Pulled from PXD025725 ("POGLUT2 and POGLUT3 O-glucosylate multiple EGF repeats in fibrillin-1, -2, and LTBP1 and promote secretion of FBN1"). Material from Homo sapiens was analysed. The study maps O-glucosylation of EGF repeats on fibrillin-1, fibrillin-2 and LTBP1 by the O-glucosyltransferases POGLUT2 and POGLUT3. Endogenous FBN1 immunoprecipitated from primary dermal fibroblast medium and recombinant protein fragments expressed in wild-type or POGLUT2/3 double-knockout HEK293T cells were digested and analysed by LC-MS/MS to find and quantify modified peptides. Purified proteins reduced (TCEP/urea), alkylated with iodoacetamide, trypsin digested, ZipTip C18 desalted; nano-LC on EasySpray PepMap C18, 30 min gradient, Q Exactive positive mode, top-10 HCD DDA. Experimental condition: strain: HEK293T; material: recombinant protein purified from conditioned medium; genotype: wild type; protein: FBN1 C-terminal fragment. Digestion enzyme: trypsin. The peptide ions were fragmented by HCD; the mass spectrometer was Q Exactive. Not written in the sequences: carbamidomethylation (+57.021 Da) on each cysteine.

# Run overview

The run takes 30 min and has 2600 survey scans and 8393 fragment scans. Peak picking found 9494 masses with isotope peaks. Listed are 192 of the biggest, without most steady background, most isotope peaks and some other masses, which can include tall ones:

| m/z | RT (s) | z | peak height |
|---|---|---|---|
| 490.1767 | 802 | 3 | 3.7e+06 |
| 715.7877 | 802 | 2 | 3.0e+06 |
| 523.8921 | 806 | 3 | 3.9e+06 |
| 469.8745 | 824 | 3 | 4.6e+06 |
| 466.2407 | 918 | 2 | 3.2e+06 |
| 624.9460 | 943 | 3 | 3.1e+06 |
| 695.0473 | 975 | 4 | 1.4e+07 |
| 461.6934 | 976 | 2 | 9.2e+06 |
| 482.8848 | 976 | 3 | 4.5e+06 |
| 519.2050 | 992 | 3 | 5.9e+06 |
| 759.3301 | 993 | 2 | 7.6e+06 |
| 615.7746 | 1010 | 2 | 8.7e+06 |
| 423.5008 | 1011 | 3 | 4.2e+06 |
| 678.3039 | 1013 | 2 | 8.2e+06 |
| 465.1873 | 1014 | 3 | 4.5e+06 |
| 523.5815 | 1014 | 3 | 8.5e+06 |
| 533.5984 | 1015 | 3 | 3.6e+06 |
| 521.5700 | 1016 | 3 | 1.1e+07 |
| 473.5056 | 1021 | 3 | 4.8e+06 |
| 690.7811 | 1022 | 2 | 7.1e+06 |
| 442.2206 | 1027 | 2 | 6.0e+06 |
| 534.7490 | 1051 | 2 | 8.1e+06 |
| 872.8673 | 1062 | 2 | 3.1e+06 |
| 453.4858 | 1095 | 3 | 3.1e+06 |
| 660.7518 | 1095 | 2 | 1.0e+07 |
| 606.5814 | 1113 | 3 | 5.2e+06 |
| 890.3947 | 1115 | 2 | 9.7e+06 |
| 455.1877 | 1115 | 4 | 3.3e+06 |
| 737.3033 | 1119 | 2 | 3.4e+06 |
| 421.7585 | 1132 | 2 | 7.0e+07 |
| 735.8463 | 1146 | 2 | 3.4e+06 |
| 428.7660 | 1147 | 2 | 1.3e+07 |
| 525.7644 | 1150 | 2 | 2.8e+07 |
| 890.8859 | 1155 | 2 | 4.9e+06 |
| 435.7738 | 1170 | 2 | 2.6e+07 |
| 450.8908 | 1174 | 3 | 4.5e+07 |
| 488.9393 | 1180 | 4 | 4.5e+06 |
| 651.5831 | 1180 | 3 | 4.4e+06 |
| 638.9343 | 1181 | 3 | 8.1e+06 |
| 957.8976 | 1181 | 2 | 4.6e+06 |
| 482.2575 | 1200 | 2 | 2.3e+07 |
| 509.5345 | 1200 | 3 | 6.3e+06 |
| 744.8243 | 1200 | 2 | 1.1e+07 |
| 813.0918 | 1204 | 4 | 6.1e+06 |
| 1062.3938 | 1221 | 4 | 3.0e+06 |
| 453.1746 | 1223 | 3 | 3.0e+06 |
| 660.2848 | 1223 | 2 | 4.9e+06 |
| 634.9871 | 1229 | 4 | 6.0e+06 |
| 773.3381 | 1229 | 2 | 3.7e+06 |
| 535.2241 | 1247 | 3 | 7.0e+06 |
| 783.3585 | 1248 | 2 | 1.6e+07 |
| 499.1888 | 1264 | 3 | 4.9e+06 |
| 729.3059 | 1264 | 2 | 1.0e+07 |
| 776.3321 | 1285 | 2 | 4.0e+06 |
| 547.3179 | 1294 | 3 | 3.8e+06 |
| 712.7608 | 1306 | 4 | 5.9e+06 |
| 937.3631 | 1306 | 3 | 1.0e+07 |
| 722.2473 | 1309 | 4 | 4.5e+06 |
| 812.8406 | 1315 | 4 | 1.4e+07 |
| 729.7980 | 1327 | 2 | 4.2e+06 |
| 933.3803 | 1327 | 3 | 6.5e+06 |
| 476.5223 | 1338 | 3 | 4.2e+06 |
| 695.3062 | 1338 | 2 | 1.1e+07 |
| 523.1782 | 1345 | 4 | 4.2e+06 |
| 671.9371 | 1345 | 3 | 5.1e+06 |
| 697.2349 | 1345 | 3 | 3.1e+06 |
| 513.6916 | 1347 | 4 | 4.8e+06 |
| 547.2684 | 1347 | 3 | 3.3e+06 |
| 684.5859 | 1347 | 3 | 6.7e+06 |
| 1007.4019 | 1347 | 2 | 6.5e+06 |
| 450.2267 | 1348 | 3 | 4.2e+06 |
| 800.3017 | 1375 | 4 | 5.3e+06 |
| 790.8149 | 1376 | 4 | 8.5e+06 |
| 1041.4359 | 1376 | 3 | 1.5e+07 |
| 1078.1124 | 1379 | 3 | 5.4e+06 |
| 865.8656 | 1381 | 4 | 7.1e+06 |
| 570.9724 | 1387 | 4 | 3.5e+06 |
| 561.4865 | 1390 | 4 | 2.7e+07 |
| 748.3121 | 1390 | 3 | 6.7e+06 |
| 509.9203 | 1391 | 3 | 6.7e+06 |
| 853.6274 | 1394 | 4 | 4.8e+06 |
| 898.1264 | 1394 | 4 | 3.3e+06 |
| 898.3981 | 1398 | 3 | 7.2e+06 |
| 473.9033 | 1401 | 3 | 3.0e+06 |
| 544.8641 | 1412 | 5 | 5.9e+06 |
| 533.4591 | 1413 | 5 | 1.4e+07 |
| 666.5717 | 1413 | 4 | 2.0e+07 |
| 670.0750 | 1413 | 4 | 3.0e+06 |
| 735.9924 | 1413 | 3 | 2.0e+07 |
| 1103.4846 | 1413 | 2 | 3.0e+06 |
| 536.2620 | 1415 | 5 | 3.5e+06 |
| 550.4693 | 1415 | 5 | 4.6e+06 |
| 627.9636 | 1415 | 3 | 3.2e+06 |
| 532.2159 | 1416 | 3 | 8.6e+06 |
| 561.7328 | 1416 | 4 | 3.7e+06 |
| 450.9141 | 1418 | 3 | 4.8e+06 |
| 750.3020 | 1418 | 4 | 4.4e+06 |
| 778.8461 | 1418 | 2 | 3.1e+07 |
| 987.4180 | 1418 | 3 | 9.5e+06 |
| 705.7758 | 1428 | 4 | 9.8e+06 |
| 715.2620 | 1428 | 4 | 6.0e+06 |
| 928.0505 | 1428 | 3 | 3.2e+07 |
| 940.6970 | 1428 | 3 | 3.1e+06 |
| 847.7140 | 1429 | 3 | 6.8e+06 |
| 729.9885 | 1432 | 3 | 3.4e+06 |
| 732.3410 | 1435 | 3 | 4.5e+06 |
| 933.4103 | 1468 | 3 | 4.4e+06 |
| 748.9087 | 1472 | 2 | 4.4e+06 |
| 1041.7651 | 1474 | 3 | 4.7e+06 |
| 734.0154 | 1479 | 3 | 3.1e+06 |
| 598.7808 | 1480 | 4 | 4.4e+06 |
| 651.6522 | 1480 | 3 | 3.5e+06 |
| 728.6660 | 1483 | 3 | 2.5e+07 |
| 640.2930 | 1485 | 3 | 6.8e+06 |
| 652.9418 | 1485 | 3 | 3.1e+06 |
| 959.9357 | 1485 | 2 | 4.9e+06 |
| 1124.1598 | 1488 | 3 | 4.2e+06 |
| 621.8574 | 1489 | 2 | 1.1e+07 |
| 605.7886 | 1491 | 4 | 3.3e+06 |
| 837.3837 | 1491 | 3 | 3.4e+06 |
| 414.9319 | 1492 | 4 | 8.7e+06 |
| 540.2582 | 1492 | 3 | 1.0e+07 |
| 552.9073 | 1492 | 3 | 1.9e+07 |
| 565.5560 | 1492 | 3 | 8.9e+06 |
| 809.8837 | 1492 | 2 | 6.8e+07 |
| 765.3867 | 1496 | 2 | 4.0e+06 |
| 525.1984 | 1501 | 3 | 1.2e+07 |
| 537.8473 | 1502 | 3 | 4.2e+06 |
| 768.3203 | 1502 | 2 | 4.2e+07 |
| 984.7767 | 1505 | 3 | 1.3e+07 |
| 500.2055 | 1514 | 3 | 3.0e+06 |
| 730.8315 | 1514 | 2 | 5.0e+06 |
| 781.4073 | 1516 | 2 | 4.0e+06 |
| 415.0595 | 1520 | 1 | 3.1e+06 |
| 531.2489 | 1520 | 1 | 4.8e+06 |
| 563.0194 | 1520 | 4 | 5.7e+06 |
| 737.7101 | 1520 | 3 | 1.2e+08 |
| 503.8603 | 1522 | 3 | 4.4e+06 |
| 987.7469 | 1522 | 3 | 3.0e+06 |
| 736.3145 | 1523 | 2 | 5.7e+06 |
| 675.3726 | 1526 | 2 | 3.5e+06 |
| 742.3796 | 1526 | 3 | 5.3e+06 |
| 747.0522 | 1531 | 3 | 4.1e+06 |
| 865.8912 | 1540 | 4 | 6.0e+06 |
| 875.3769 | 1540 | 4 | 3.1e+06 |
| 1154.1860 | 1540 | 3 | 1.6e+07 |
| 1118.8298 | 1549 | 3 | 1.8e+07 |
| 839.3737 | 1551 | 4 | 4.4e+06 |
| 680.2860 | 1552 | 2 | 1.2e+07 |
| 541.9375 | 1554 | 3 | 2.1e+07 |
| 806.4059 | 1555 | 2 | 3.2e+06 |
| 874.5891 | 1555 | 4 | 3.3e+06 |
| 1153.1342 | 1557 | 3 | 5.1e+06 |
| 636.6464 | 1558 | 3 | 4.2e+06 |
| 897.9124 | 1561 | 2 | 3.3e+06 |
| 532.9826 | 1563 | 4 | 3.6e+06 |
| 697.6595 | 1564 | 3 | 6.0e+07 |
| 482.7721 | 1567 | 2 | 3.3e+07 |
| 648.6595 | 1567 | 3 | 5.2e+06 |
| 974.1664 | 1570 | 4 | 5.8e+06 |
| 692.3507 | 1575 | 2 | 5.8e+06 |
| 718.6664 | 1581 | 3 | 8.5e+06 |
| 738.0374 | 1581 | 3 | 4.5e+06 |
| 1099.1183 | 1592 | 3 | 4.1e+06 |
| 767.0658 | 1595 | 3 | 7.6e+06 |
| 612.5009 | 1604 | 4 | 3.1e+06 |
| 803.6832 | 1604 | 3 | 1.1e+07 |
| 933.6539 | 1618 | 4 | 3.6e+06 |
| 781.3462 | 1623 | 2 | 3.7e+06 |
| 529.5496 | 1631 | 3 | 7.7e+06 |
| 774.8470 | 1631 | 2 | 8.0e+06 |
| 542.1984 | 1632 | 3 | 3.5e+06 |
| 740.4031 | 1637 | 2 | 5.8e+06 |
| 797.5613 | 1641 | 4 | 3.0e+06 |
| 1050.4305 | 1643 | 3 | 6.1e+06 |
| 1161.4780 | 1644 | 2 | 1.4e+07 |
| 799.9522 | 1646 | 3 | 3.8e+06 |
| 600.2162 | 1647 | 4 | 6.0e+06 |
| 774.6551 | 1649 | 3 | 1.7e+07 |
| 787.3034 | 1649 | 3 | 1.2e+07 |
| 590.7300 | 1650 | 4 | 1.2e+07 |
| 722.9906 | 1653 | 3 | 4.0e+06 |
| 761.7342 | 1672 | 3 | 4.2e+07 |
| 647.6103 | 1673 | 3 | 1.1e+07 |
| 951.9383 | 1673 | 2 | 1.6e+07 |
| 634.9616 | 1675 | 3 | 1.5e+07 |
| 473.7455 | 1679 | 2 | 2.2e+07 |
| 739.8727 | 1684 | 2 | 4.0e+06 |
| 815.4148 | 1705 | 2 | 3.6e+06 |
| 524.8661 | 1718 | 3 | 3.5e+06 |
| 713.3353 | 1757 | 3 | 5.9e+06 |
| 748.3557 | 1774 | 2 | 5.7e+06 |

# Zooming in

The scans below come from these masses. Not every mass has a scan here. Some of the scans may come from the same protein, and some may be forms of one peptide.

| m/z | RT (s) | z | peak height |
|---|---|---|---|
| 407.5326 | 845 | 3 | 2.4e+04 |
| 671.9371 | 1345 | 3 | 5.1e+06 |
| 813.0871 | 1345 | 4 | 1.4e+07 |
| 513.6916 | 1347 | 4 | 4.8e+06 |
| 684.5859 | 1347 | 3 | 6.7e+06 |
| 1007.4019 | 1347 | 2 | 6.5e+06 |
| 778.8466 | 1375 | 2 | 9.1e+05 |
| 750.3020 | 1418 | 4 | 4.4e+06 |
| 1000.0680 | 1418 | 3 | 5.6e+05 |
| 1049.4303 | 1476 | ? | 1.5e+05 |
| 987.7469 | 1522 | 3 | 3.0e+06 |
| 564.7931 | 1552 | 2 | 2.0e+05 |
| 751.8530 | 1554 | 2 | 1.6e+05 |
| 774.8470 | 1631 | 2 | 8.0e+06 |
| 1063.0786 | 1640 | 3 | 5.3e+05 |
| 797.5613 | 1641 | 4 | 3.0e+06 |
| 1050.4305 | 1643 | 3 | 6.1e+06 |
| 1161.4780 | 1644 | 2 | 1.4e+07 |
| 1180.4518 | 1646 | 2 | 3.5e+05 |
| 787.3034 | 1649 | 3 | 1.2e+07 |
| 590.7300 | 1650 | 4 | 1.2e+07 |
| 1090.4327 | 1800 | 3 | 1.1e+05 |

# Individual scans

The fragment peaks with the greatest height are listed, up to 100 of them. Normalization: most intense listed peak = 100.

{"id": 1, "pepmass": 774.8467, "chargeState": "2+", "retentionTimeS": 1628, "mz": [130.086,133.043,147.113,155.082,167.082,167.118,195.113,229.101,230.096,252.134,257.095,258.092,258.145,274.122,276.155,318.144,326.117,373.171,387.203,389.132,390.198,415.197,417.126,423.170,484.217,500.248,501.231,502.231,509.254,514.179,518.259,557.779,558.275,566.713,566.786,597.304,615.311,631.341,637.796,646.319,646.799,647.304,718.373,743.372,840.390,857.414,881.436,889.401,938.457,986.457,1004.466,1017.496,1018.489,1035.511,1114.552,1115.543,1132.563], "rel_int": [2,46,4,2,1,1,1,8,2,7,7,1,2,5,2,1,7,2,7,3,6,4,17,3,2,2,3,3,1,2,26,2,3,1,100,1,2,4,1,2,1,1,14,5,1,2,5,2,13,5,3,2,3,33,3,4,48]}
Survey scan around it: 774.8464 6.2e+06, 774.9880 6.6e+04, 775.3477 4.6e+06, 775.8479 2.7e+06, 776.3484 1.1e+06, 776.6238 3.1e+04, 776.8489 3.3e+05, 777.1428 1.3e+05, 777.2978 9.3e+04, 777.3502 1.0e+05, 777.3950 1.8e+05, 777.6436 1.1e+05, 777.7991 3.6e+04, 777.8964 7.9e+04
Assigned peaks: none made
Proposed sequence: unassigned

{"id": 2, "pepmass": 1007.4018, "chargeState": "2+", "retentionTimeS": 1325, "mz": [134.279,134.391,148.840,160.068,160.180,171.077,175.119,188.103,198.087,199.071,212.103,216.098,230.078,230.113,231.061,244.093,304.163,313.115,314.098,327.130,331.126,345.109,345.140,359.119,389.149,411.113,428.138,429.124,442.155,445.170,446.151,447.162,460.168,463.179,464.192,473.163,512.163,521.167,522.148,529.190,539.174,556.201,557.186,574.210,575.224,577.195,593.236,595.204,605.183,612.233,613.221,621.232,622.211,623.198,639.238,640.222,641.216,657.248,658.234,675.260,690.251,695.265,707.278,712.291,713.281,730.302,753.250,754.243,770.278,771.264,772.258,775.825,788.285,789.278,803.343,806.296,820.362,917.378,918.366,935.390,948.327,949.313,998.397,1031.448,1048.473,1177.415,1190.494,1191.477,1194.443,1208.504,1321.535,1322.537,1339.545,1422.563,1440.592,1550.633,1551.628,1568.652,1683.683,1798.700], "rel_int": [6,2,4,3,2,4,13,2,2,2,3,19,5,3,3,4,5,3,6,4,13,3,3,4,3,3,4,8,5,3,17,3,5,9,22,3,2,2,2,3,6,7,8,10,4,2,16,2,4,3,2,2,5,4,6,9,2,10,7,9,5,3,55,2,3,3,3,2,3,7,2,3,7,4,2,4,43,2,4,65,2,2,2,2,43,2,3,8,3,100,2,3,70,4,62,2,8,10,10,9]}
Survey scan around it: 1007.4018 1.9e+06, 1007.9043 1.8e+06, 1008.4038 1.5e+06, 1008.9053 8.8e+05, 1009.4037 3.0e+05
Assigned peaks: 175.119 y1 +R | 304.163 y2 +E | 464.192 y3 +C | 593.236 y4 +E | 707.278 y5 +N | 820.362 y6 +I | 935.390 y7 +D | 1048.473 y8 +L | 1208.504 y9 +C | 1339.545 y10 +M | 1440.592 y11 +T | 1568.652 y12 +Q | 1683.683 y13 +D | 1798.700 y14 +D | 216.098 b2 +TN | 331.126 b3 +D | 446.151 b4 +D | 574.210 b5 +Q | 675.260 b6 +T | 806.296 b7 +M | 1194.443 b10 +CLD | 447.162 y3-NH3 | 575.224 y4-H2O | 690.251 y5-NH3 | 803.343 y6-NH3 | 917.378 y7-H2O | 918.366 y7-NH3 | 1031.448 y8-NH3 | 1190.494 y9-H2O | 1191.477 y9-NH3 | 1321.535 y10-H2O | 712.291 y11-NH3++ | 1551.628 y12-NH3 | 775.825 y12-H2O++ | 198.087 b2-H2O | 199.071 b2-NH3 | 313.115 b3-H2O | 314.098 b3-NH3 | 428.138 b4-H2O | 429.124 b4-NH3 | 556.201 b5-H2O | 557.186 b5-NH3 | 657.248 b6-H2O | 658.234 b6-NH3 | 788.285 b7-H2O | 789.278 b7-NH3 | 948.327 b8-H2O | 1177.415 b10-NH3 | 188.103 a2 | 998.397 parent-H2O++ | 212.103 int QT-H2O | 230.078 int ND | 230.113 int QT | 231.061 int DD | 244.093 int DQ | 327.130 int DQT-H2O | 345.140 int DQT | 359.119 int DDQ | 389.149 int CLD | 460.168 int DDQT | 473.163 int NDDQ
Proposed sequence: TNDDQTMCLDINECER
Estimated confidence: very high, 99%

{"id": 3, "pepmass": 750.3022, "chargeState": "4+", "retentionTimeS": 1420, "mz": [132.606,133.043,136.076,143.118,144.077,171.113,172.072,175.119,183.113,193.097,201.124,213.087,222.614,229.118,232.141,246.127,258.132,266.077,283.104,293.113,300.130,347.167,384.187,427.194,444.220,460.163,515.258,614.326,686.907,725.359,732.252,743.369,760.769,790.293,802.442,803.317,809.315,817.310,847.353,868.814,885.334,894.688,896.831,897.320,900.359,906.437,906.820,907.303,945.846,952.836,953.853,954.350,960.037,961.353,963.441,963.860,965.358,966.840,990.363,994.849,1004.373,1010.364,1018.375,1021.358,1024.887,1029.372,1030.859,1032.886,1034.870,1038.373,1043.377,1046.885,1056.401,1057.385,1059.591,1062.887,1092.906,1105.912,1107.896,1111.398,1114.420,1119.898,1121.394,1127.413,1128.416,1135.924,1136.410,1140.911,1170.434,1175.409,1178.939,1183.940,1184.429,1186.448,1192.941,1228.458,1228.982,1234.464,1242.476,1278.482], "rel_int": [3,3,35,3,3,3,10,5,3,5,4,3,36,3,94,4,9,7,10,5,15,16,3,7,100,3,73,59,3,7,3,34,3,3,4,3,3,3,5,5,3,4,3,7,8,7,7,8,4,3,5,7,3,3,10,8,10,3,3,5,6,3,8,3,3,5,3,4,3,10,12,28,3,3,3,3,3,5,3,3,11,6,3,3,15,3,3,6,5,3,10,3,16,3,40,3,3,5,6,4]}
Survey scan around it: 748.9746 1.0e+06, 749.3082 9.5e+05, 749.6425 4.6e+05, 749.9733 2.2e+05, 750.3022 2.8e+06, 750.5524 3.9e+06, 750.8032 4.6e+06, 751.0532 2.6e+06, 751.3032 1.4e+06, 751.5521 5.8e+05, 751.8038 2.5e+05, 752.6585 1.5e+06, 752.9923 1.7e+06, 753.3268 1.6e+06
Assigned peaks: 175.119 y1 +R | 232.141 y2 +G | 347.167 y3 +D | 444.220 y4 +P | 222.614 y4++ | 515.258 y5 +A | 258.132 y5++ | 614.326 y6 +V | 743.369 y7 +E | 906.437 y8 +Y | 1056.401 y18++ | 172.072 b2 +NG | 300.130 b3 +Q | 460.163 b4 +C | 427.194 y4-NH3 | 725.359 y7-H2O | 283.104 b3-NH3 | 144.077 a2 | 143.118 int VA-CO | 171.113 int VA | 183.113 int TV-H2O | 201.124 int TV | 213.087 int PD | 229.118 int EV | 293.113 int YE | 133.043 imm. C(cam) | 136.076 imm. Y
Proposed sequence: NGQCINTVGSFQCQCNEGYEVAPDGR and a calcium ion in place of two protons (+37.947 Da), position not fixed by the fragments
Estimated confidence: high, 90%

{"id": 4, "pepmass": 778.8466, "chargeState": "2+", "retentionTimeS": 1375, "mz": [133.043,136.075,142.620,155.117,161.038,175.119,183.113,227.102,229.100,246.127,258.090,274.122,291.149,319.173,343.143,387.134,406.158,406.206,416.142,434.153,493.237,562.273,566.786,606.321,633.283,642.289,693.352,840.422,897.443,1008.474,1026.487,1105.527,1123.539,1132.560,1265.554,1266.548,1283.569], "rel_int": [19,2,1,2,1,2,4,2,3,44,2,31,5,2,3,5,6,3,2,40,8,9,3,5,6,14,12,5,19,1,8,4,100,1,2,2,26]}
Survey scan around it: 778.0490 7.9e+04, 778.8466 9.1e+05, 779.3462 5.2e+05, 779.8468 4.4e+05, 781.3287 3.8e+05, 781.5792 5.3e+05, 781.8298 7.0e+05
Assigned peaks: 175.119 y1 +R | 319.173 y3 +SG | 406.206 y4 +S | 493.237 y5 +S | 606.321 y6 +L | 693.352 y7 +S | 840.422 y8 +F | 897.443 y9 +G | 1026.487 y10 +E | 1123.539 y11 +P | 562.273 y11++ | 1283.569 y12 +C | 642.289 y12++ | 274.122 b2 +CL | 434.153 b3 +C | 1008.474 y10-H2O | 1105.527 y11-H2O | 1265.554 y12-H2O | 1266.548 y12-NH3 | 633.283 y12-H2O++ | 416.142 b3-H2O | 133.043 a1 | 246.127 a2 | 406.158 a3 | 227.102 int PE | 258.090 int CP | 387.134 int CPE
Proposed sequence: CLCPEGFSLSSSGR
Estimated confidence: very high, 99%

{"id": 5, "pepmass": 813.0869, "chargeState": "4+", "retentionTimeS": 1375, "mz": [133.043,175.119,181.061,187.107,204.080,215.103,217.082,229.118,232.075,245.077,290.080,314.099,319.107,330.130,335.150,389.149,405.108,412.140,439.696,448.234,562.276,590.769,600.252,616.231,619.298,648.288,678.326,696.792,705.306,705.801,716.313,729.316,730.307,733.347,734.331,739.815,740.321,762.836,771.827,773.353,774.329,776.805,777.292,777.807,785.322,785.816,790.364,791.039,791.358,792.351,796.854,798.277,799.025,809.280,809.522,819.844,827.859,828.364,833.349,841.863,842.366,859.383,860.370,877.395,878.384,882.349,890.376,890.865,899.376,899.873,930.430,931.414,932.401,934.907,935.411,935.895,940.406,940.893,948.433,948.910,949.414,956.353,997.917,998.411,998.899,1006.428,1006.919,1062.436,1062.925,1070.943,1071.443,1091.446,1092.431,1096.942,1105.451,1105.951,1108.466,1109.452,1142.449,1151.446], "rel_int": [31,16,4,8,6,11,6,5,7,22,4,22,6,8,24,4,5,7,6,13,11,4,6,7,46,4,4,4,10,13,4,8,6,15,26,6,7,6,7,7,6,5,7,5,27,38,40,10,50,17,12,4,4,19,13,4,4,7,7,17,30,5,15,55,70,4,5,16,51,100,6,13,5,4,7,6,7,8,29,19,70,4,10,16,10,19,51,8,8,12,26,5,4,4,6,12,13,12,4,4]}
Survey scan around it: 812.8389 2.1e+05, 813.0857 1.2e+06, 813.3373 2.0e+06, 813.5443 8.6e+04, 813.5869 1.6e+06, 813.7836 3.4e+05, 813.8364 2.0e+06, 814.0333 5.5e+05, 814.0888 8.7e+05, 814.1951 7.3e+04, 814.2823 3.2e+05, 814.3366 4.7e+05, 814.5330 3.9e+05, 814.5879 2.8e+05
Assigned peaks: 175.119 y1 +R | 335.150 y2 +C | 448.234 y3 +L | 562.276 y4 +N | 619.298 y5 +G | 734.331 y6 +N[+0.9840] | 791.358 y7 +G | 878.384 y8 +S | 439.696 y8++ | 949.414 y9 +A | 1109.452 y10 +C | 1092.431 y19++ | 412.140 b3 +CNH | 616.231 b5 +GF | 729.316 b6 +I | 590.769 b10++ | 705.306 b12++ +ND | 785.322 b13++ +C | 841.863 b14++ +I | 899.376 b15++ +D | 948.910 b16++ +V | 1006.428 b17++ +D | 1070.943 b18++ +E | 774.329 y7-NH3 | 860.370 y8-H2O | 931.414 y9-H2O | 932.401 y9-NH3 | 1091.446 y10-H2O | 696.792 b12-NH3++ | 776.805 b13-NH3++ | 833.349 b14-NH3++ | 890.376 b15-H2O++ | 890.865 b15-NH3++ | 940.406 b16-NH3++ | 997.917 b17-NH3++ | 1062.436 b18-NH3++ | 1142.449 b19-NH3++ | 133.043 a1 | 187.107 int DV-CO | 204.080 int CA-CO | 215.103 int DV | 217.082 int DE-CO | 229.118 int ID | 232.075 int CA | 245.077 int DE | 290.080 int EC | 319.107 int CAS | 330.130 int DVD | 389.149 int DCI | 405.108 int DEC | 785.816 b13++ isotope | 842.366 b14++ isotope | 899.873 b15++ isotope | 998.411 b17-NH3++ isotope | 1071.443 b18++ isotope
Proposed sequence: CNHGFILSHNNDCIDVDECASGN[+0.9840]GNLCR
Estimated confidence: low, 45%
Runners-up: CNHGFILSHNN[+0.9840]DCIDVDECASGNGNLCR, very low, 20%; CNHGFILSHNNDCIDVDECASGNGNLCR picked at isotope +1, very low, 10%; CNHGFILSHN[+0.9840]NDCIDVDECASGNGNLCR, very low, 5%

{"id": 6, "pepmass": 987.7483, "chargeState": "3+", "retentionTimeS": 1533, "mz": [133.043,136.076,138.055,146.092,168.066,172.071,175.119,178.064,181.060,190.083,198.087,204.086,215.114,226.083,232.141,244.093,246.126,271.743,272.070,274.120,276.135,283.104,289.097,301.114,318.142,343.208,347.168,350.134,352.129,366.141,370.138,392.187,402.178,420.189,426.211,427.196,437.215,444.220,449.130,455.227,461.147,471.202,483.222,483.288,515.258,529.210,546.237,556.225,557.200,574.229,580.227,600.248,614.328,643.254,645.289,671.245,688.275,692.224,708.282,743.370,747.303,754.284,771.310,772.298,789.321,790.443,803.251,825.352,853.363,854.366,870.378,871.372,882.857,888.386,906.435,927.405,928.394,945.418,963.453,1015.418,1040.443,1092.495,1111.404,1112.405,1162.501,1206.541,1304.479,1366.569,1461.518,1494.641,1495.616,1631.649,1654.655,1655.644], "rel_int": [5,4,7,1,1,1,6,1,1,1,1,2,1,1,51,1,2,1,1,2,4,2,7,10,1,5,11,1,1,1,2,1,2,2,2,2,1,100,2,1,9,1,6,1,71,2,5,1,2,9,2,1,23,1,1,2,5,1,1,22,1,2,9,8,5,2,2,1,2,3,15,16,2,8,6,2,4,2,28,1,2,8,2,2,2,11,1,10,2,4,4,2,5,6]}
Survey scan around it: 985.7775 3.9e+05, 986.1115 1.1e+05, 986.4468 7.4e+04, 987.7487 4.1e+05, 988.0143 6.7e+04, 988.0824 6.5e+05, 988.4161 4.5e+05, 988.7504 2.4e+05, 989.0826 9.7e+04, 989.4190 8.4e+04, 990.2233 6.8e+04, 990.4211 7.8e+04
Relative to scan 3, the neutral mass is about 36.96 Da lighter. Recurring here: that scan's y1, y2, y3, y4, y5, y6, y7 and y8.
Assigned peaks: 175.119 y1 +R | 232.141 y2 +G | 347.168 y3 +D | 444.220 y4 +P | 515.258 y5 +A | 614.328 y6 +V | 743.370 y7 +E | 906.435 y8 +Y | 963.453 y9 +G | 1092.495 y10 +E | 1206.541 y11 +N | 1366.569 y12 +C | 1494.641 y13 +Q | 1654.655 y14 +C | 301.114 b3 +N[+0.9840]GQ | 461.147 b4 +C | 574.229 b5 +I | 688.275 b6 +N | 789.321 b7 +T | 888.386 b8 +V | 945.418 b9 +G | 215.114 y2-NH3 | 426.211 y4-H2O | 427.196 y4-NH3 | 882.857 y15-H2O++ | 283.104 b3-H2O | 556.225 b5-H2O | 557.200 b5-NH3 | 671.245 b6-NH3 | 771.310 b7-H2O | 772.298 b7-NH3 | 870.378 b8-H2O | 927.405 b9-H2O | 928.394 b9-NH3 | 1015.418 b10-NH3 | 546.237 a5 | 226.083 int NE-H2O | 244.093 int NE | 246.126 int CI-CO | 274.120 int CI | 276.135 int FQ | 289.097 int QC | 350.134 int EGY | 402.178 int QCI | 420.189 int GSFQ | 449.130 int CQC | 133.043 imm. C(cam) | 136.076 imm. Y
Proposed sequence: N[+0.9840]GQCINTVGSFQCQCNEGYEVAPDGR
Estimated confidence: low, 60%
Runners-up: NGQ[+0.9840]CINTVGSFQCQCNEGYEVAPDGR, very low, 35%

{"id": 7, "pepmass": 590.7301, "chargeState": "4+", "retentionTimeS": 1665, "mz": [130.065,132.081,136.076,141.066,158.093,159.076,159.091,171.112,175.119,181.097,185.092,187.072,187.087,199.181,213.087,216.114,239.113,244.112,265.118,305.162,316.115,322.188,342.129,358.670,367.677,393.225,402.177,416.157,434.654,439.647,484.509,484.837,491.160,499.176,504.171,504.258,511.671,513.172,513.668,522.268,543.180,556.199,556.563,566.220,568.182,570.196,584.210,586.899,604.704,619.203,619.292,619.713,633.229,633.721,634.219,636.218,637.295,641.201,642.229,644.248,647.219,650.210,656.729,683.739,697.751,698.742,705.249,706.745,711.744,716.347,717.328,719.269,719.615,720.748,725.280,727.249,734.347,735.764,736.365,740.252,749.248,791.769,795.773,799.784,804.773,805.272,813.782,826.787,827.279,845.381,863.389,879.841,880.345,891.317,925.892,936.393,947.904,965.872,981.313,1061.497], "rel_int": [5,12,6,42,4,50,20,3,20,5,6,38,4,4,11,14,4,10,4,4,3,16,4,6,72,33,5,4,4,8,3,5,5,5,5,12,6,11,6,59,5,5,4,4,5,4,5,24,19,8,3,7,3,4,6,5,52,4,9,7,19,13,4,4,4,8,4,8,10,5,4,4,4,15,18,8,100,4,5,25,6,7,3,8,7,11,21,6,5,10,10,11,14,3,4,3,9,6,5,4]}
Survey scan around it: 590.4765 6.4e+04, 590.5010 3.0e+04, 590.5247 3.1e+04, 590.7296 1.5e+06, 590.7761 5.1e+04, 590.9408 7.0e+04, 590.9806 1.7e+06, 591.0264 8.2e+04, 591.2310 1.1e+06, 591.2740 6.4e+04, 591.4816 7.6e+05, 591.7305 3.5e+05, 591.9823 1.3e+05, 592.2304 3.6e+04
Assigned peaks: 175.119 y1 +R | 322.188 y2 +F | 393.225 y3 +A | 522.268 y4 +E | 637.295 y5 +D | 734.347 y6 +P | 367.677 y6++ | 863.389 y7 +E | 1061.497 y9 +PT | 879.841 y14++ | 965.872 y16++ +GD | 187.072 b2 +GE | 158.093 y1-NH3 | 305.162 y2-NH3 | 504.258 y4-H2O | 717.328 y6-NH3 | 358.670 y6-H2O++ | 845.381 y7-H2O | 584.210 b6-H2O | 159.076 a2 | 185.092 int DP-CO | 213.087 int DP | 316.115 int DEA | 342.129 int EPD | 416.157 int GWGD | 159.091 imm. W | 880.345 y14++ isotope
Proposed sequence: GEGWGDPCELCPTEPDEAFR with a potassium ion in place of a proton (+37.956 Da); the site is not settled
Estimated confidence: high, 90%

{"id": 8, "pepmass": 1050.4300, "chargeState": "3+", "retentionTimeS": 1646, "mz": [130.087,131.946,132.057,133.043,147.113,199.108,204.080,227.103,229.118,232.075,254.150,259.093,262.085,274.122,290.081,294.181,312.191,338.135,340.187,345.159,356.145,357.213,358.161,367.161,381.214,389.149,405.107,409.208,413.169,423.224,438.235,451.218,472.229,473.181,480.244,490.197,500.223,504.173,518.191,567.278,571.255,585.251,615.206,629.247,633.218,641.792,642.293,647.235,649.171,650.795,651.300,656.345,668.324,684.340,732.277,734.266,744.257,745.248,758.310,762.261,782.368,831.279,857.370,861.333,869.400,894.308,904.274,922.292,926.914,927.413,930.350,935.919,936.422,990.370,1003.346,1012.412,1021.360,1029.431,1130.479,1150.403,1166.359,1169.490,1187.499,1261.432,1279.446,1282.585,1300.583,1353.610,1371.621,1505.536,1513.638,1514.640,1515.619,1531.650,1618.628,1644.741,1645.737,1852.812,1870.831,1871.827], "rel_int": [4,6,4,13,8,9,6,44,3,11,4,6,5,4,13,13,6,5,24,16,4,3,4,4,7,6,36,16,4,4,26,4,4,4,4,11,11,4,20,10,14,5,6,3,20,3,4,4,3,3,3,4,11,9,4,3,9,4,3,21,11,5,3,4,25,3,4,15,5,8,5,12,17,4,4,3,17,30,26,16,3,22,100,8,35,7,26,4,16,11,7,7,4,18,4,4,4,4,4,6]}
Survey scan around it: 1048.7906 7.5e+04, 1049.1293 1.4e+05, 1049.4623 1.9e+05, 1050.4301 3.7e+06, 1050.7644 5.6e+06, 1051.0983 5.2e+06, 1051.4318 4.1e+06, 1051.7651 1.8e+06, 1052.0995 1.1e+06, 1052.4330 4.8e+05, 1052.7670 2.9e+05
Assigned peaks: 147.113 y1 +K | 294.181 y2 +F | 381.214 y3 +S | 438.235 y4 +G | 567.278 y5 +E | 668.324 y6 +T | 782.368 y7 +N | 869.400 y8 +S | 1029.431 y9 +C | 1130.479 y10 +T | 1187.499 y11 +G | 1300.583 y12 +L | 650.795 y12++ | 1371.621 y13 +A | 1531.650 y14 +C | 1644.741 y15 +I | 1870.831 y17 +PE | 935.919 y17++ | 290.081 b2 +CE | 405.107 b3 +D | 518.191 b4 +I | 633.218 b5 +D | 762.261 b6 +E | 922.292 b7 +C | 1021.360 b8 +V | 1150.403 b9 +E | 1279.446 b10 +E | 1505.536 b12 +PE | 1618.628 b13 +I | 130.087 y1-NH3 | 651.300 y6-NH3 | 1012.412 y9-NH3 | 1169.490 y11-H2O | 585.251 y11-H2O++ | 1282.585 y12-H2O | 641.792 y12-H2O++ | 1353.610 y13-H2O | 1513.638 y14-H2O | 1852.812 y17-H2O | 926.914 y17-H2O++ | 927.413 y17-NH3++ | 615.206 b5-H2O | 744.257 b6-H2O | 904.274 b7-H2O | 1003.346 b8-H2O | 1261.432 b10-H2O | 133.043 a1 | 262.085 a2 | 490.197 a4 | 734.266 a6 | 199.108 int EP-CO | 204.080 int CA-CO | 227.103 int EP | 229.118 int DI | 232.075 int CA | 259.093 int EE | 274.122 int IC | 338.135 int EEP-H2O | 340.187 int PEI | 345.159 int ICA | 356.145 int EEP | 358.161 int EDI | 389.149 int ECV | 504.173 int DECV | 571.255 int PEICA | 684.340 int PEICAL | 642.293 y12-H2O++ isotope | 936.422 y17++ isotope | 1514.640 y14-H2O isotope | 1645.737 y15 isotope | 1871.827 y17 isotope
Proposed sequence: CEDIDECVEEPEICALGTCSNTEGSFK
Estimated confidence: very high, 99%

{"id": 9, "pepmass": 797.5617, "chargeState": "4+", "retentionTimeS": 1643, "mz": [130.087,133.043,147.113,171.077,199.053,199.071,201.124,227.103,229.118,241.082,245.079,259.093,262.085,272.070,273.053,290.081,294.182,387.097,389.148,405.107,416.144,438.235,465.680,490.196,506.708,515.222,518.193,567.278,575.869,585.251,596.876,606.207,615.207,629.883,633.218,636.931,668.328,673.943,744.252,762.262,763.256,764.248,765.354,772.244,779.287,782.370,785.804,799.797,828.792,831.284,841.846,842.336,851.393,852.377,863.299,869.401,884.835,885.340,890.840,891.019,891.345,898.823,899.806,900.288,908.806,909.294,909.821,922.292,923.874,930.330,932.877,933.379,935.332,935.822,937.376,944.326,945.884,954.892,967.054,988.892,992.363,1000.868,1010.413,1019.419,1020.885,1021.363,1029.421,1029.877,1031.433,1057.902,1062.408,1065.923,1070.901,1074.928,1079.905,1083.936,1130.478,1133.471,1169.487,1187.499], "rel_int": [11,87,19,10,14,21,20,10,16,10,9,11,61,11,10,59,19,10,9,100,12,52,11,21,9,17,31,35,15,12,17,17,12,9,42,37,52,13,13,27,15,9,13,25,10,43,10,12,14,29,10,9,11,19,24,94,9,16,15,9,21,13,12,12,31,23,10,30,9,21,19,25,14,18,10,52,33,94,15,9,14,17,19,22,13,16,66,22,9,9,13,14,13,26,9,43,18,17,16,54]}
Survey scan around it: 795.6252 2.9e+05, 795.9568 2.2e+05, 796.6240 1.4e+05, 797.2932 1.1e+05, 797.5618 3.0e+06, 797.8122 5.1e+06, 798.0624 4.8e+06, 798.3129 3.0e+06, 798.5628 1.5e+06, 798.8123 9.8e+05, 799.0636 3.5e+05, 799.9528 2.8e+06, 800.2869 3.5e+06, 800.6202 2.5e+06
Against scan 8, this peptide measures about 37.95 Da heavier. Recurring here: that scan's y2, y4, y5, y6, y7, y8, y10 and y11. Moved by the same mass, divided by the ion's charge: that scan's y17++ to 954.892.
Assigned peaks: 147.113 y1 +K | 294.182 y2 +F | 438.235 y4 +GS | 567.278 y5 +E | 668.328 y6 +T | 782.370 y7 +N | 869.401 y8 +S | 515.222 y9++ +C | 1130.478 y10 +T | 1187.499 y11 +G | 954.892 y17++ | 1019.419 y18++ +E | 1083.936 y19++ +E | 1133.471 y20++ +V | 290.081 b2 +CE | 405.107 b3 +D | 518.193 b4 +I | 633.218 b5 +D | 762.262 b6 +E | 922.292 b7 +C | 1021.363 b8 +V | 130.087 y1-NH3 | 851.393 y8-H2O | 852.377 y8-NH3 | 506.708 y9-NH3++ | 1169.487 y11-H2O | 585.251 y11-H2O++ | 945.884 y17-H2O++ | 1010.413 y18-H2O++ | 1074.928 y19-H2O++ | 272.070 b2-H2O | 387.097 b3-H2O | 615.207 b5-H2O | 744.252 b6-H2O | 133.043 a1 | 262.085 a2 | 490.196 a4 | 201.124 int DI-CO | 227.103 int EP | 229.118 int DI | 241.082 int EE-H2O | 245.079 int ED | 259.093 int EE | 389.148 int ECV
Proposed sequence: CEDIDECVEEPEICALGTCSNTEGSFK plus a potassium ion in place of a proton (+37.956 Da), site not determined
Estimated confidence: high, 90%

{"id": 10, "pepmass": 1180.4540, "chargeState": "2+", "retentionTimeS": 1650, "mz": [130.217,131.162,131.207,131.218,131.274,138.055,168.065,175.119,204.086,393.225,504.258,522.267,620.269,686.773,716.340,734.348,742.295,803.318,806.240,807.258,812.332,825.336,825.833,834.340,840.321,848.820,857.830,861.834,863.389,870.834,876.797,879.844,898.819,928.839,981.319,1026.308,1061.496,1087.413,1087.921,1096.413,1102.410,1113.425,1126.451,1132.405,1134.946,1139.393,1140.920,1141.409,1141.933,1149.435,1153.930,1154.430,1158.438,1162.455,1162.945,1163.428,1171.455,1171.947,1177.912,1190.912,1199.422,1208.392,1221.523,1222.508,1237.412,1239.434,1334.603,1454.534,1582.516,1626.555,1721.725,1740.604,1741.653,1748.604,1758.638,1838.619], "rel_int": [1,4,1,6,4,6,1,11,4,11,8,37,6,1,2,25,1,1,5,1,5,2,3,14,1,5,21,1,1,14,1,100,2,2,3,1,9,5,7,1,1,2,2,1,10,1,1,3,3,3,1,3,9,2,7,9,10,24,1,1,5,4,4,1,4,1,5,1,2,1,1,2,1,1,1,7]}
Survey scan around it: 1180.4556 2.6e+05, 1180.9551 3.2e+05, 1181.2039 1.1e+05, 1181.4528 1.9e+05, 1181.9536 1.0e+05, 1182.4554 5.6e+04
The same neutral mass as scan 7, in a different charge state and at about the same time. Shared peaks include that scan's y1, y3, y4, y6, y7, y9 and y14++.
Assigned peaks: 175.119 y1 +R | 393.225 y3 +AF | 522.267 y4 +E | 734.348 y6 +PD | 863.389 y7 +E | 1061.496 y9 +PT | 1221.523 y10 +C | 1334.603 y11 +L | 879.844 y14++ +PCE[+37.9559] | 1087.413 y18++ | 1026.308 b9 | 1139.393 b10 +L | 1626.555 b14 | 1838.619 b16 +PD | 504.258 y4-H2O | 620.269 y5-NH3 | 716.340 y6-H2O | 742.295 y12-H2O++ | 1741.653 y14-NH3 | 870.834 y14-H2O++ | 928.839 y15-NH3++ | 1171.455 parent-H2O++ | 1171.947 parent-NH3++ | 1087.921 y18++ isotope
Proposed sequence: GEGWGDPCELCPTEPDEAFR plus a potassium ion in place of a proton (+37.956 Da), site not determined
Estimated confidence: high, 90%

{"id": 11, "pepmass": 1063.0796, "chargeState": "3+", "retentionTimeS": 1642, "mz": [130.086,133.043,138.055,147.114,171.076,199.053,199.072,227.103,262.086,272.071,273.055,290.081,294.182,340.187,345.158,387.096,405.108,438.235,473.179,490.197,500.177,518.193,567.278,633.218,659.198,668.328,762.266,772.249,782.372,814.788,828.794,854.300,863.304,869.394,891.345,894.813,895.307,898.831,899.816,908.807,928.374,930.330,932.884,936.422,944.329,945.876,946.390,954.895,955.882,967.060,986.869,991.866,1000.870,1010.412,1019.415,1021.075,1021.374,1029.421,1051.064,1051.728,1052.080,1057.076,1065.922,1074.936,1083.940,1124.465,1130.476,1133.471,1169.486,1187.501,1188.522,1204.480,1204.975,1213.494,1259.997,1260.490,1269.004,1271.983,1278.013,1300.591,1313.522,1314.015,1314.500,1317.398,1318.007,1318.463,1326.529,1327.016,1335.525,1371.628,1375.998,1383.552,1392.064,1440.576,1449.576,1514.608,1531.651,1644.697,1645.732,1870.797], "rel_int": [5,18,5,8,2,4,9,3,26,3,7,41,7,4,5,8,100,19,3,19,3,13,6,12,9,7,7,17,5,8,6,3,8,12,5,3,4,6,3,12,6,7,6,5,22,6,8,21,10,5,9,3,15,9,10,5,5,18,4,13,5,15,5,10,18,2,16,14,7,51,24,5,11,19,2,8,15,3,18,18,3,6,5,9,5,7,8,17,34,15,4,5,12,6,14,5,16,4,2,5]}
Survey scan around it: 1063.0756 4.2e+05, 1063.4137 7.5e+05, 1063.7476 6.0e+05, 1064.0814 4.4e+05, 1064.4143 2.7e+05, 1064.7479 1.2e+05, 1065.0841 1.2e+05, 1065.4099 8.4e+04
The same neutral mass as scan 9, in a different charge state and at about the same time. A modification may sit on another residue here, which would move the fragments between the two sites. Shared peaks include scan 9's y6, y7, y8, y10, y11, y18++, y19++ and y20++.
Assigned peaks: 147.114 y1 +K | 294.182 y2 +F | 438.235 y4 +GS | 567.278 y5 +E | 668.328 y6 +T | 782.372 y7 +N | 869.394 y8 +S | 1029.421 y9 +C | 1130.476 y10 +T | 1187.501 y11 +G | 1300.591 y12 +L | 1371.628 y13 +A | 1531.651 y14 +C | 1019.415 y18++ | 1083.940 y19++ +E | 1133.471 y20++ +V | 1213.494 y21++ +C | 1278.013 y22++ +E | 1335.525 y23++ +D | 1392.064 y24++ +I | 928.374 y24+++ | 1449.576 y25++ +D | 290.081 b2 +CE | 405.108 b3 +D | 518.193 b4 +I | 633.218 b5 +D | 762.266 b6 +E | 1021.374 b8 +CV | 1317.398 b10 +EE[+37.9559] | 130.086 y1-NH3 | 1169.486 y11-H2O | 1514.608 y14-NH3 | 1010.412 y18-H2O++ | 1074.936 y19-H2O++ | 1124.465 y20-H2O++ | 1204.480 y21-H2O++ | 1204.975 y21-NH3++ | 1269.004 y22-H2O++ | 1326.529 y23-H2O++ | 1327.016 y23-NH3++ | 1383.552 y24-NH3++ | 1440.576 y25-H2O++ | 272.071 b2-H2O | 387.096 b3-H2O | 500.177 b4-H2O | 133.043 a1 | 262.086 a2 | 490.197 a4 | 1057.076 parent-H2O+++ | 227.103 int PE | 340.187 int PEI | 345.158 int ICA
Proposed sequence: CEDIDECVEEPEICALGTCSNTEGSFK, carrying a potassium ion in place of a proton (+37.956 Da) at an undetermined site
Estimated confidence: high, 90%

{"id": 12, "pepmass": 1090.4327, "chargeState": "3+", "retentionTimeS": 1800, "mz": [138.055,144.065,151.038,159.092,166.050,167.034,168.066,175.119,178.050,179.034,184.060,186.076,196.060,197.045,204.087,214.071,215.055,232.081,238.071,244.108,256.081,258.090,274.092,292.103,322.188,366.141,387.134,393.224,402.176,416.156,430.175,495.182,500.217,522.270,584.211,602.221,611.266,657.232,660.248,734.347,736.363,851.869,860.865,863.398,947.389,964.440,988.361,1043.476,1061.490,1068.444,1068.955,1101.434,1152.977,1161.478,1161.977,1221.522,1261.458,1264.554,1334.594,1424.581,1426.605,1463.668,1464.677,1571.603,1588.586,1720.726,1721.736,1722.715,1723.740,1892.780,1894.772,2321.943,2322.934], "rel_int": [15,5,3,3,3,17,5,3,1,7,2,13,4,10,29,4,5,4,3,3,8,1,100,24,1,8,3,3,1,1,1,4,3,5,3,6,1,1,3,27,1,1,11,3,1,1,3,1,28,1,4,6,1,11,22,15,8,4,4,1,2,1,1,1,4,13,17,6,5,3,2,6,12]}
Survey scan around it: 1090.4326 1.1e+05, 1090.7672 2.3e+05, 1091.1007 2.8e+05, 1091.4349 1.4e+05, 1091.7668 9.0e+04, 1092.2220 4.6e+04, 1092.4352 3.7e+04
Assigned peaks: 175.119 y1 +R | 322.188 y2 +F | 393.224 y3 +A | 522.270 y4 +E | 734.347 y6 +PD | 863.398 y7 +E | 964.440 y8 +T | 1061.490 y9 +P | 1221.522 y10 +C | 611.266 y10++ | 1334.594 y11 +L | 1463.668 y12 +E | 1720.726 y14 +PC | 860.865 y14++ | 1892.780 y16 +GD | 1068.444 y18++ +GW | 430.175 b4 | 602.221 b6 +GD | 988.361 b9 +PCE | 1101.434 b10 +L | 1261.458 b11 +C | 1588.586 b14 +PTE | 1043.476 y9-H2O | 851.869 y14-H2O++ | 584.211 b6-H2O | 402.176 a4 | 138.055 HexNAc fragment oxonium | 144.065 HexNAc fragment oxonium | 168.066 HexNAc-2H2O oxonium | 186.076 HexNAc-H2O oxonium | 204.087 HexNAc oxonium | 274.092 NeuAc-H2O oxonium | 292.103 NeuAc oxonium | 366.141 HexHexNAc oxonium | 657.232 HexHexNAcNeuAc oxonium | 1161.478 Y0++ | 2321.943 Y0 | 244.108 int GW | 258.090 int PC | 387.134 int PCE | 416.156 int GWGD | 500.217 int PCEL | 660.248 int PCELC | 159.092 imm. W | 1161.977 Y0++ isotope | 1464.677 y12 isotope | 1721.736 y14 isotope | 2322.934 Y0 isotope
Proposed sequence: GEGWGDPCELCPT[+947.3230]EPDEAFR
Estimated confidence: high, 90%

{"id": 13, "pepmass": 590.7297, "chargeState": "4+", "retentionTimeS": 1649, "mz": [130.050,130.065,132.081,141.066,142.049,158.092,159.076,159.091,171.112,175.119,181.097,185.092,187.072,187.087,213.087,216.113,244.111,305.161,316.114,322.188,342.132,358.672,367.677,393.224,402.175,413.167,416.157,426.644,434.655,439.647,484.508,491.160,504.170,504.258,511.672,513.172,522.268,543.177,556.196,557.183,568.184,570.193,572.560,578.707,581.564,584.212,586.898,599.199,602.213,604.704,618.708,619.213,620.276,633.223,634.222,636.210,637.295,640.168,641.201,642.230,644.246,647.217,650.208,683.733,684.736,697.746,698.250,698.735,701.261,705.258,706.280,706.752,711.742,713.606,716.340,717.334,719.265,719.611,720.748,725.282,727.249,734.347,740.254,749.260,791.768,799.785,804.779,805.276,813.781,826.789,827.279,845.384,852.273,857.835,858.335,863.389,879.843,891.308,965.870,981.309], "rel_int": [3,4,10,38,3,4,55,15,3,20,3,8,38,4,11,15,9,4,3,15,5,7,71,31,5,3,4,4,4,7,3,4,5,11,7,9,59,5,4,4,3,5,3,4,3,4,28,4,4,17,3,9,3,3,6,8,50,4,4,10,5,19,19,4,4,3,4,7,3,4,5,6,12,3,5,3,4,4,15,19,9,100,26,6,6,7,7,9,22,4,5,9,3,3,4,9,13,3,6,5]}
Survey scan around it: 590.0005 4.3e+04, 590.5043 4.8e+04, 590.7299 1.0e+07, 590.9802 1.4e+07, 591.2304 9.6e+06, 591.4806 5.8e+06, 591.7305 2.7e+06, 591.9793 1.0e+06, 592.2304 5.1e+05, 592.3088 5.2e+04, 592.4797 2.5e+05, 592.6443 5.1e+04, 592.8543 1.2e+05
The same precursor as scan 7 and at about the same time. A modification may sit on another residue here, which would move the fragments between the two sites. Recurring here: that scan's y3, y4, y5, y6, y6++, y7, y14++ and y16++.
Assigned peaks: 175.119 y1 +R | 322.188 y2 +F | 393.224 y3 +A | 522.268 y4 +E | 637.295 y5 +D | 734.347 y6 +P | 367.677 y6++ | 863.389 y7 +E | 879.843 y14++ | 965.870 y16++ +GD | 187.072 b2 +GE | 158.092 y1-NH3 | 305.161 y2-NH3 | 504.258 y4-H2O | 716.340 y6-H2O | 358.672 y6-H2O++ | 845.384 y7-H2O | 584.212 b6-H2O | 159.076 a2 | 185.092 int DP-CO | 213.087 int DP | 316.114 int DEA | 342.132 int EPD | 413.167 int PDEA | 416.157 int GWGD | 159.091 imm. W
Proposed sequence: GEGWGDPCELCPTEPDEAFR and a calcium ion in place of two protons (+37.947 Da), position not fixed by the fragments
Estimated confidence: high, 90%

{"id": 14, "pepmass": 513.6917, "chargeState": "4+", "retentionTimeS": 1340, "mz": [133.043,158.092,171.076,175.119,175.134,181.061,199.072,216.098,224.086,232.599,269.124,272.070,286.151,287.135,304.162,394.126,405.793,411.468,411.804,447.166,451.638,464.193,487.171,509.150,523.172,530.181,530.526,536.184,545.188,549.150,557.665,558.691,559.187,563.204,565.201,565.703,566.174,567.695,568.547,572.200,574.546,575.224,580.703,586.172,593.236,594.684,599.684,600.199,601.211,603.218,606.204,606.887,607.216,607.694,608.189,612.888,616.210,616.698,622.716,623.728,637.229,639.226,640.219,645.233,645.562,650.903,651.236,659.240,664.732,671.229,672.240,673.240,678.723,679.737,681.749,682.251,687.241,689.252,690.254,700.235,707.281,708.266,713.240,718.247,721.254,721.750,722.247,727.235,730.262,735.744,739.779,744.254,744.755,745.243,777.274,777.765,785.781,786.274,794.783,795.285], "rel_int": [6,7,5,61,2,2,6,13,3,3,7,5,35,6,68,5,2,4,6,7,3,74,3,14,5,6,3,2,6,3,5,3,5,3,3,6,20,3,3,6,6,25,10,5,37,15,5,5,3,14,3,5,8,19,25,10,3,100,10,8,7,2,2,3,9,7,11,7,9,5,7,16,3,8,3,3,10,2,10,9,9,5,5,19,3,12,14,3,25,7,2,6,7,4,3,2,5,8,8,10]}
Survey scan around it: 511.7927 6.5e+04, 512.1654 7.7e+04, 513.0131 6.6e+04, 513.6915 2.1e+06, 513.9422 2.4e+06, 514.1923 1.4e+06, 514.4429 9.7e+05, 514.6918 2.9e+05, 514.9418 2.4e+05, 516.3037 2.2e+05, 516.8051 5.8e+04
Against scan 2, the neutral mass is about 37.95 Da heavier. Recurring here: scan 2's b2, y1, y2, y3, y4 and y5.
Assigned peaks: 175.119 y1 +R | 304.162 y2 +E | 464.193 y3 +C | 232.599 y3++ | 593.236 y4 +E | 707.281 y5 +N | 487.171 y7++ +D[+37.9469]I | 623.728 y9++ +CL | 689.252 y10++ +M | 739.779 y11++ +T | 216.098 b2 +TN | 158.092 y1-NH3 | 286.151 y2-H2O | 287.135 y2-NH3 | 447.166 y3-NH3 | 224.086 y3-NH3++ | 575.224 y4-H2O | 690.254 y5-NH3 | 795.285 y12-NH3++ | 199.072 b2-NH3 | 133.043 imm. C(cam)
Proposed sequence: TNDDQTMCLDINECER plus a calcium ion in place of two protons (+37.947 Da), site not determined
Estimated confidence: high, 90%

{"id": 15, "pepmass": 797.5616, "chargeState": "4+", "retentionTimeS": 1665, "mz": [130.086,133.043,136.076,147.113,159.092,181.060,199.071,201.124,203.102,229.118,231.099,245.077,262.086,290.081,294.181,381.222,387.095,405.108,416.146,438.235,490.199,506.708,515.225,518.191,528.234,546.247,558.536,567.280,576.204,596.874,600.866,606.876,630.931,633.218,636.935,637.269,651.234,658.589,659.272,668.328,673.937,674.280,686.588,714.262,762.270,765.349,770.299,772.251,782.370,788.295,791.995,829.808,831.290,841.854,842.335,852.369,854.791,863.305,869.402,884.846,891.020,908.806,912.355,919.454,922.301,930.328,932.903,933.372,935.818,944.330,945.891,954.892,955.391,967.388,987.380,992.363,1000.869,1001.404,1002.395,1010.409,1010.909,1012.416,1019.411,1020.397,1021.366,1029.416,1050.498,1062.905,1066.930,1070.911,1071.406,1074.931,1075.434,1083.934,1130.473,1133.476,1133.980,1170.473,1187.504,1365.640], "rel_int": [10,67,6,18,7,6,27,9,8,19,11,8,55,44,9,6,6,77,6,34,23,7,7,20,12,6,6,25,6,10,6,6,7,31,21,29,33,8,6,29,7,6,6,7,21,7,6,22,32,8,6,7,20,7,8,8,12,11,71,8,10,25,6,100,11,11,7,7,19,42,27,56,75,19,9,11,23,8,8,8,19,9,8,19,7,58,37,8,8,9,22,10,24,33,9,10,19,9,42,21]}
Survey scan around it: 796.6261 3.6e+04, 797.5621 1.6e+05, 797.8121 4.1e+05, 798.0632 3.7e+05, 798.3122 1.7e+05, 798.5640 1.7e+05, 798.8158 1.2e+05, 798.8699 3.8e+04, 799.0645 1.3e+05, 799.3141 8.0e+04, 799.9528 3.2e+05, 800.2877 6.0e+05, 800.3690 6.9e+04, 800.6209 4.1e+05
Same neutral mass as scan 11, at another charge and at about the same time. A modification may sit on another residue here, which would move the fragments between the two sites. The peaks in common include that scan's y7, y8, y9, y10, y11, y18++, y19++ and y20++.
Assigned peaks: 147.113 y1 +K | 294.181 y2 +F | 438.235 y4 +GS | 567.280 y5 +E | 668.328 y6 +T | 782.370 y7 +N | 869.402 y8 +S | 1029.416 y9 +C | 515.225 y9++ | 1130.473 y10 +T | 1187.504 y11 +G | 954.892 y17++ | 1019.411 y18++ +E | 1083.934 y19++ +E | 1133.476 y20++ +V | 290.081 b2 +CE | 405.108 b3 +D | 518.191 b4 +I | 633.218 b5 +D | 762.270 b6 +E | 922.301 b7 +C | 1021.366 b8 +V | 130.086 y1-NH3 | 765.349 y7-NH3 | 852.369 y8-NH3 | 1012.416 y9-NH3 | 506.708 y9-NH3++ | 1170.473 y11-NH3 | 945.891 y17-H2O++ | 1010.409 y18-H2O++ | 1010.909 y18-NH3++ | 1074.931 y19-H2O++ | 1075.434 y19-NH3++ | 387.095 b3-H2O | 133.043 a1 | 262.086 a2 | 490.199 a4 | 201.124 int DI-CO | 203.102 int TE-CO | 229.118 int DI | 231.099 int TE | 245.077 int ED | 955.391 y17++ isotope | 1133.980 y20++ isotope
Proposed sequence: CEDIDECVEEPEICALGTCSNTEGSFK + a potassium ion in place of a proton (+37.956 Da) (site open)
Estimated confidence: high, 90%

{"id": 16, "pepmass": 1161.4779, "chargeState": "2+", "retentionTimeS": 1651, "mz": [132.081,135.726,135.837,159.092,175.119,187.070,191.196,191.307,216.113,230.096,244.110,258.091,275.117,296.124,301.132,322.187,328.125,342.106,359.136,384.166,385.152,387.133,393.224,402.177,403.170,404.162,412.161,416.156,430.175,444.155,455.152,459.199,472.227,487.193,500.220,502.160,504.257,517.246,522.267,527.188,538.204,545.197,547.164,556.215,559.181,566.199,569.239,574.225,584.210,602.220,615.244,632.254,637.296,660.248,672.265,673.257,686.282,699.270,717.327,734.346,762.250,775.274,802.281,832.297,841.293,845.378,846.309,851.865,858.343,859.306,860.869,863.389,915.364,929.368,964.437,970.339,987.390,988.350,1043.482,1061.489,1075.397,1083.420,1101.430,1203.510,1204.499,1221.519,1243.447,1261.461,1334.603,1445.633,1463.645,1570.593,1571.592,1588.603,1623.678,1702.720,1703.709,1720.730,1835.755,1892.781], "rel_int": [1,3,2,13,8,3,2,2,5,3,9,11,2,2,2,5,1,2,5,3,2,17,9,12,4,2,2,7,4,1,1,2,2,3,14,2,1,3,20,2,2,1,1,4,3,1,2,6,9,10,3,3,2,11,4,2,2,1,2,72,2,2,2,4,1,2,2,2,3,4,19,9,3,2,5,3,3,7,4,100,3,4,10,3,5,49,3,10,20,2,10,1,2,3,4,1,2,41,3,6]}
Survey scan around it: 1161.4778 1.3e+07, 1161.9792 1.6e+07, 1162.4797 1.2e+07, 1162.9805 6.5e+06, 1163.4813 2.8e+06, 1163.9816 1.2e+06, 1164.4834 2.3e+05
Relative to scan 13, the neutral mass is about 37.95 Da lighter. Recurring here: that scan's b2, y1, y2, y3, y4, y5, y6 and y7. Shifted by that mass, divided by the ion's charge: that scan's y14++ to 860.869.
Assigned peaks: 175.119 y1 +R | 322.187 y2 +F | 393.224 y3 +A | 522.267 y4 +E | 637.296 y5 +D | 734.346 y6 +P | 863.389 y7 +E | 964.437 y8 +T | 1061.489 y9 +P | 1221.519 y10 +C | 1334.603 y11 +L | 1463.645 y12 +E | 1623.678 y13 +C | 1720.730 y14 +P | 860.869 y14++ | 1835.755 y15 +D | 1892.781 y16 +G | 187.070 b2 +GE | 430.175 b4 +GW | 487.193 b5 +G | 602.220 b6 +D | 699.270 b7 +P | 859.306 b8 +C | 988.350 b9 +E | 1101.430 b10 +L | 1261.461 b11 +C | 1588.603 b14 +PTE | 504.257 y4-H2O | 717.327 y6-NH3 | 845.378 y7-H2O | 1043.482 y9-H2O | 1203.510 y10-H2O | 1204.499 y10-NH3 | 1445.633 y12-H2O | 1702.720 y14-H2O | 1703.709 y14-NH3 | 851.865 y14-H2O++ | 412.161 b4-H2O | 584.210 b6-H2O | 841.293 b8-H2O | 970.339 b9-H2O | 1083.420 b10-H2O | 1243.447 b11-H2O | 1570.593 b14-H2O | 402.177 a4 | 459.199 a5 | 574.225 a6 | 230.096 int PC-CO | 258.091 int PC | 301.132 int GWG | 359.136 int WGD | 387.133 int PCE | 416.156 int GWGD | 500.220 int PCEL | 502.160 int DPCE | 660.248 int PCELC | 159.092 imm. W | 1571.592 b14-H2O isotope
Proposed sequence: GEGWGDPCELCPTEPDEAFR
Estimated confidence: very high, 99%

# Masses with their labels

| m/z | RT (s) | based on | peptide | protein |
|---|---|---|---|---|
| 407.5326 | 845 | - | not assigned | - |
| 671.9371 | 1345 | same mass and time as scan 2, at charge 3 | TNDDQTMCLDINECER | FBN1 |
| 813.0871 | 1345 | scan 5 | CNHGFILSHNNDCIDVDECASGN[+0.9840]GNLCR (modification uncertain) | FBN1 |
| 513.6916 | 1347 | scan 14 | TNDDQTMCLDINECER, carrying a calcium ion in place of two protons (+37.947 Da) at an undetermined site | FBN1 |
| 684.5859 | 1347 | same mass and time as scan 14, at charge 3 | TNDDQTMCLDINECER with a calcium ion in place of two protons (+37.947 Da); the site is not settled | FBN1 |
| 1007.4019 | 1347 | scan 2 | TNDDQTMCLDINECER | FBN1 |
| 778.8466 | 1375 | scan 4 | CLCPEGFSLSSSGR | FBN1 |
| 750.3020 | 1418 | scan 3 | NGQCINTVGSFQCQCNEGYEVAPDGR plus a calcium ion in place of two protons (+37.947 Da), site not determined | FBN1 |
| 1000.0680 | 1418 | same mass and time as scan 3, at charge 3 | NGQCINTVGSFQCQCNEGYEVAPDGR plus a calcium ion in place of two protons (+37.947 Da), site not determined | FBN1 |
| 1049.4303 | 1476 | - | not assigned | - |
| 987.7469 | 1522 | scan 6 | N[+0.9840]GQCINTVGSFQCQCNEGYEVAPDGR (site uncertain) | FBN1 |
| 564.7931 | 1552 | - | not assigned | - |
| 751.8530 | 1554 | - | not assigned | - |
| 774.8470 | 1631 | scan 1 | not assigned | - |
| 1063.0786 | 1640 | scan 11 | CEDIDECVEEPEICALGTCSNTEGSFK plus a potassium ion in place of a proton (+37.956 Da), site not determined | FBN1 |
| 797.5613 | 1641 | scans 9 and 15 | CEDIDECVEEPEICALGTCSNTEGSFK with a potassium ion in place of a proton (+37.956 Da) (unlocalised) | FBN1 |
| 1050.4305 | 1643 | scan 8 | CEDIDECVEEPEICALGTCSNTEGSFK | FBN1 |
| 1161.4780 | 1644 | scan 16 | GEGWGDPCELCPTEPDEAFR | FBN1 |
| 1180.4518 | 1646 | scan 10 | GEGWGDPCELCPTEPDEAFR plus a potassium ion in place of a proton (+37.956 Da), site not determined | FBN1 |
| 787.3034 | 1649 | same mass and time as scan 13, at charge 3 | GEGWGDPCELCPTEPDEAFR plus a calcium ion in place of two protons (+37.947 Da), site not determined | FBN1 |
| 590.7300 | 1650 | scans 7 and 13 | GEGWGDPCELCPTEPDEAFR with a potassium ion in place of a proton (+37.956 Da); the site is not settled | FBN1 |
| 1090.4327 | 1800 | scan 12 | GEGWGDPCELCPT[+947.3230]EPDEAFR | FBN1 |

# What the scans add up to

- Scans 2, 3, 4, 5, 6, 7, 8, 9, 10, 11, 12, 13, 14, 15 and 16: 6 peptides of Fibrillin-1 (FBN1, P35555). These scans cover residues 1882-1897, 1916-1969, 2011-2051 and 2089-2108 of its 2871 residues.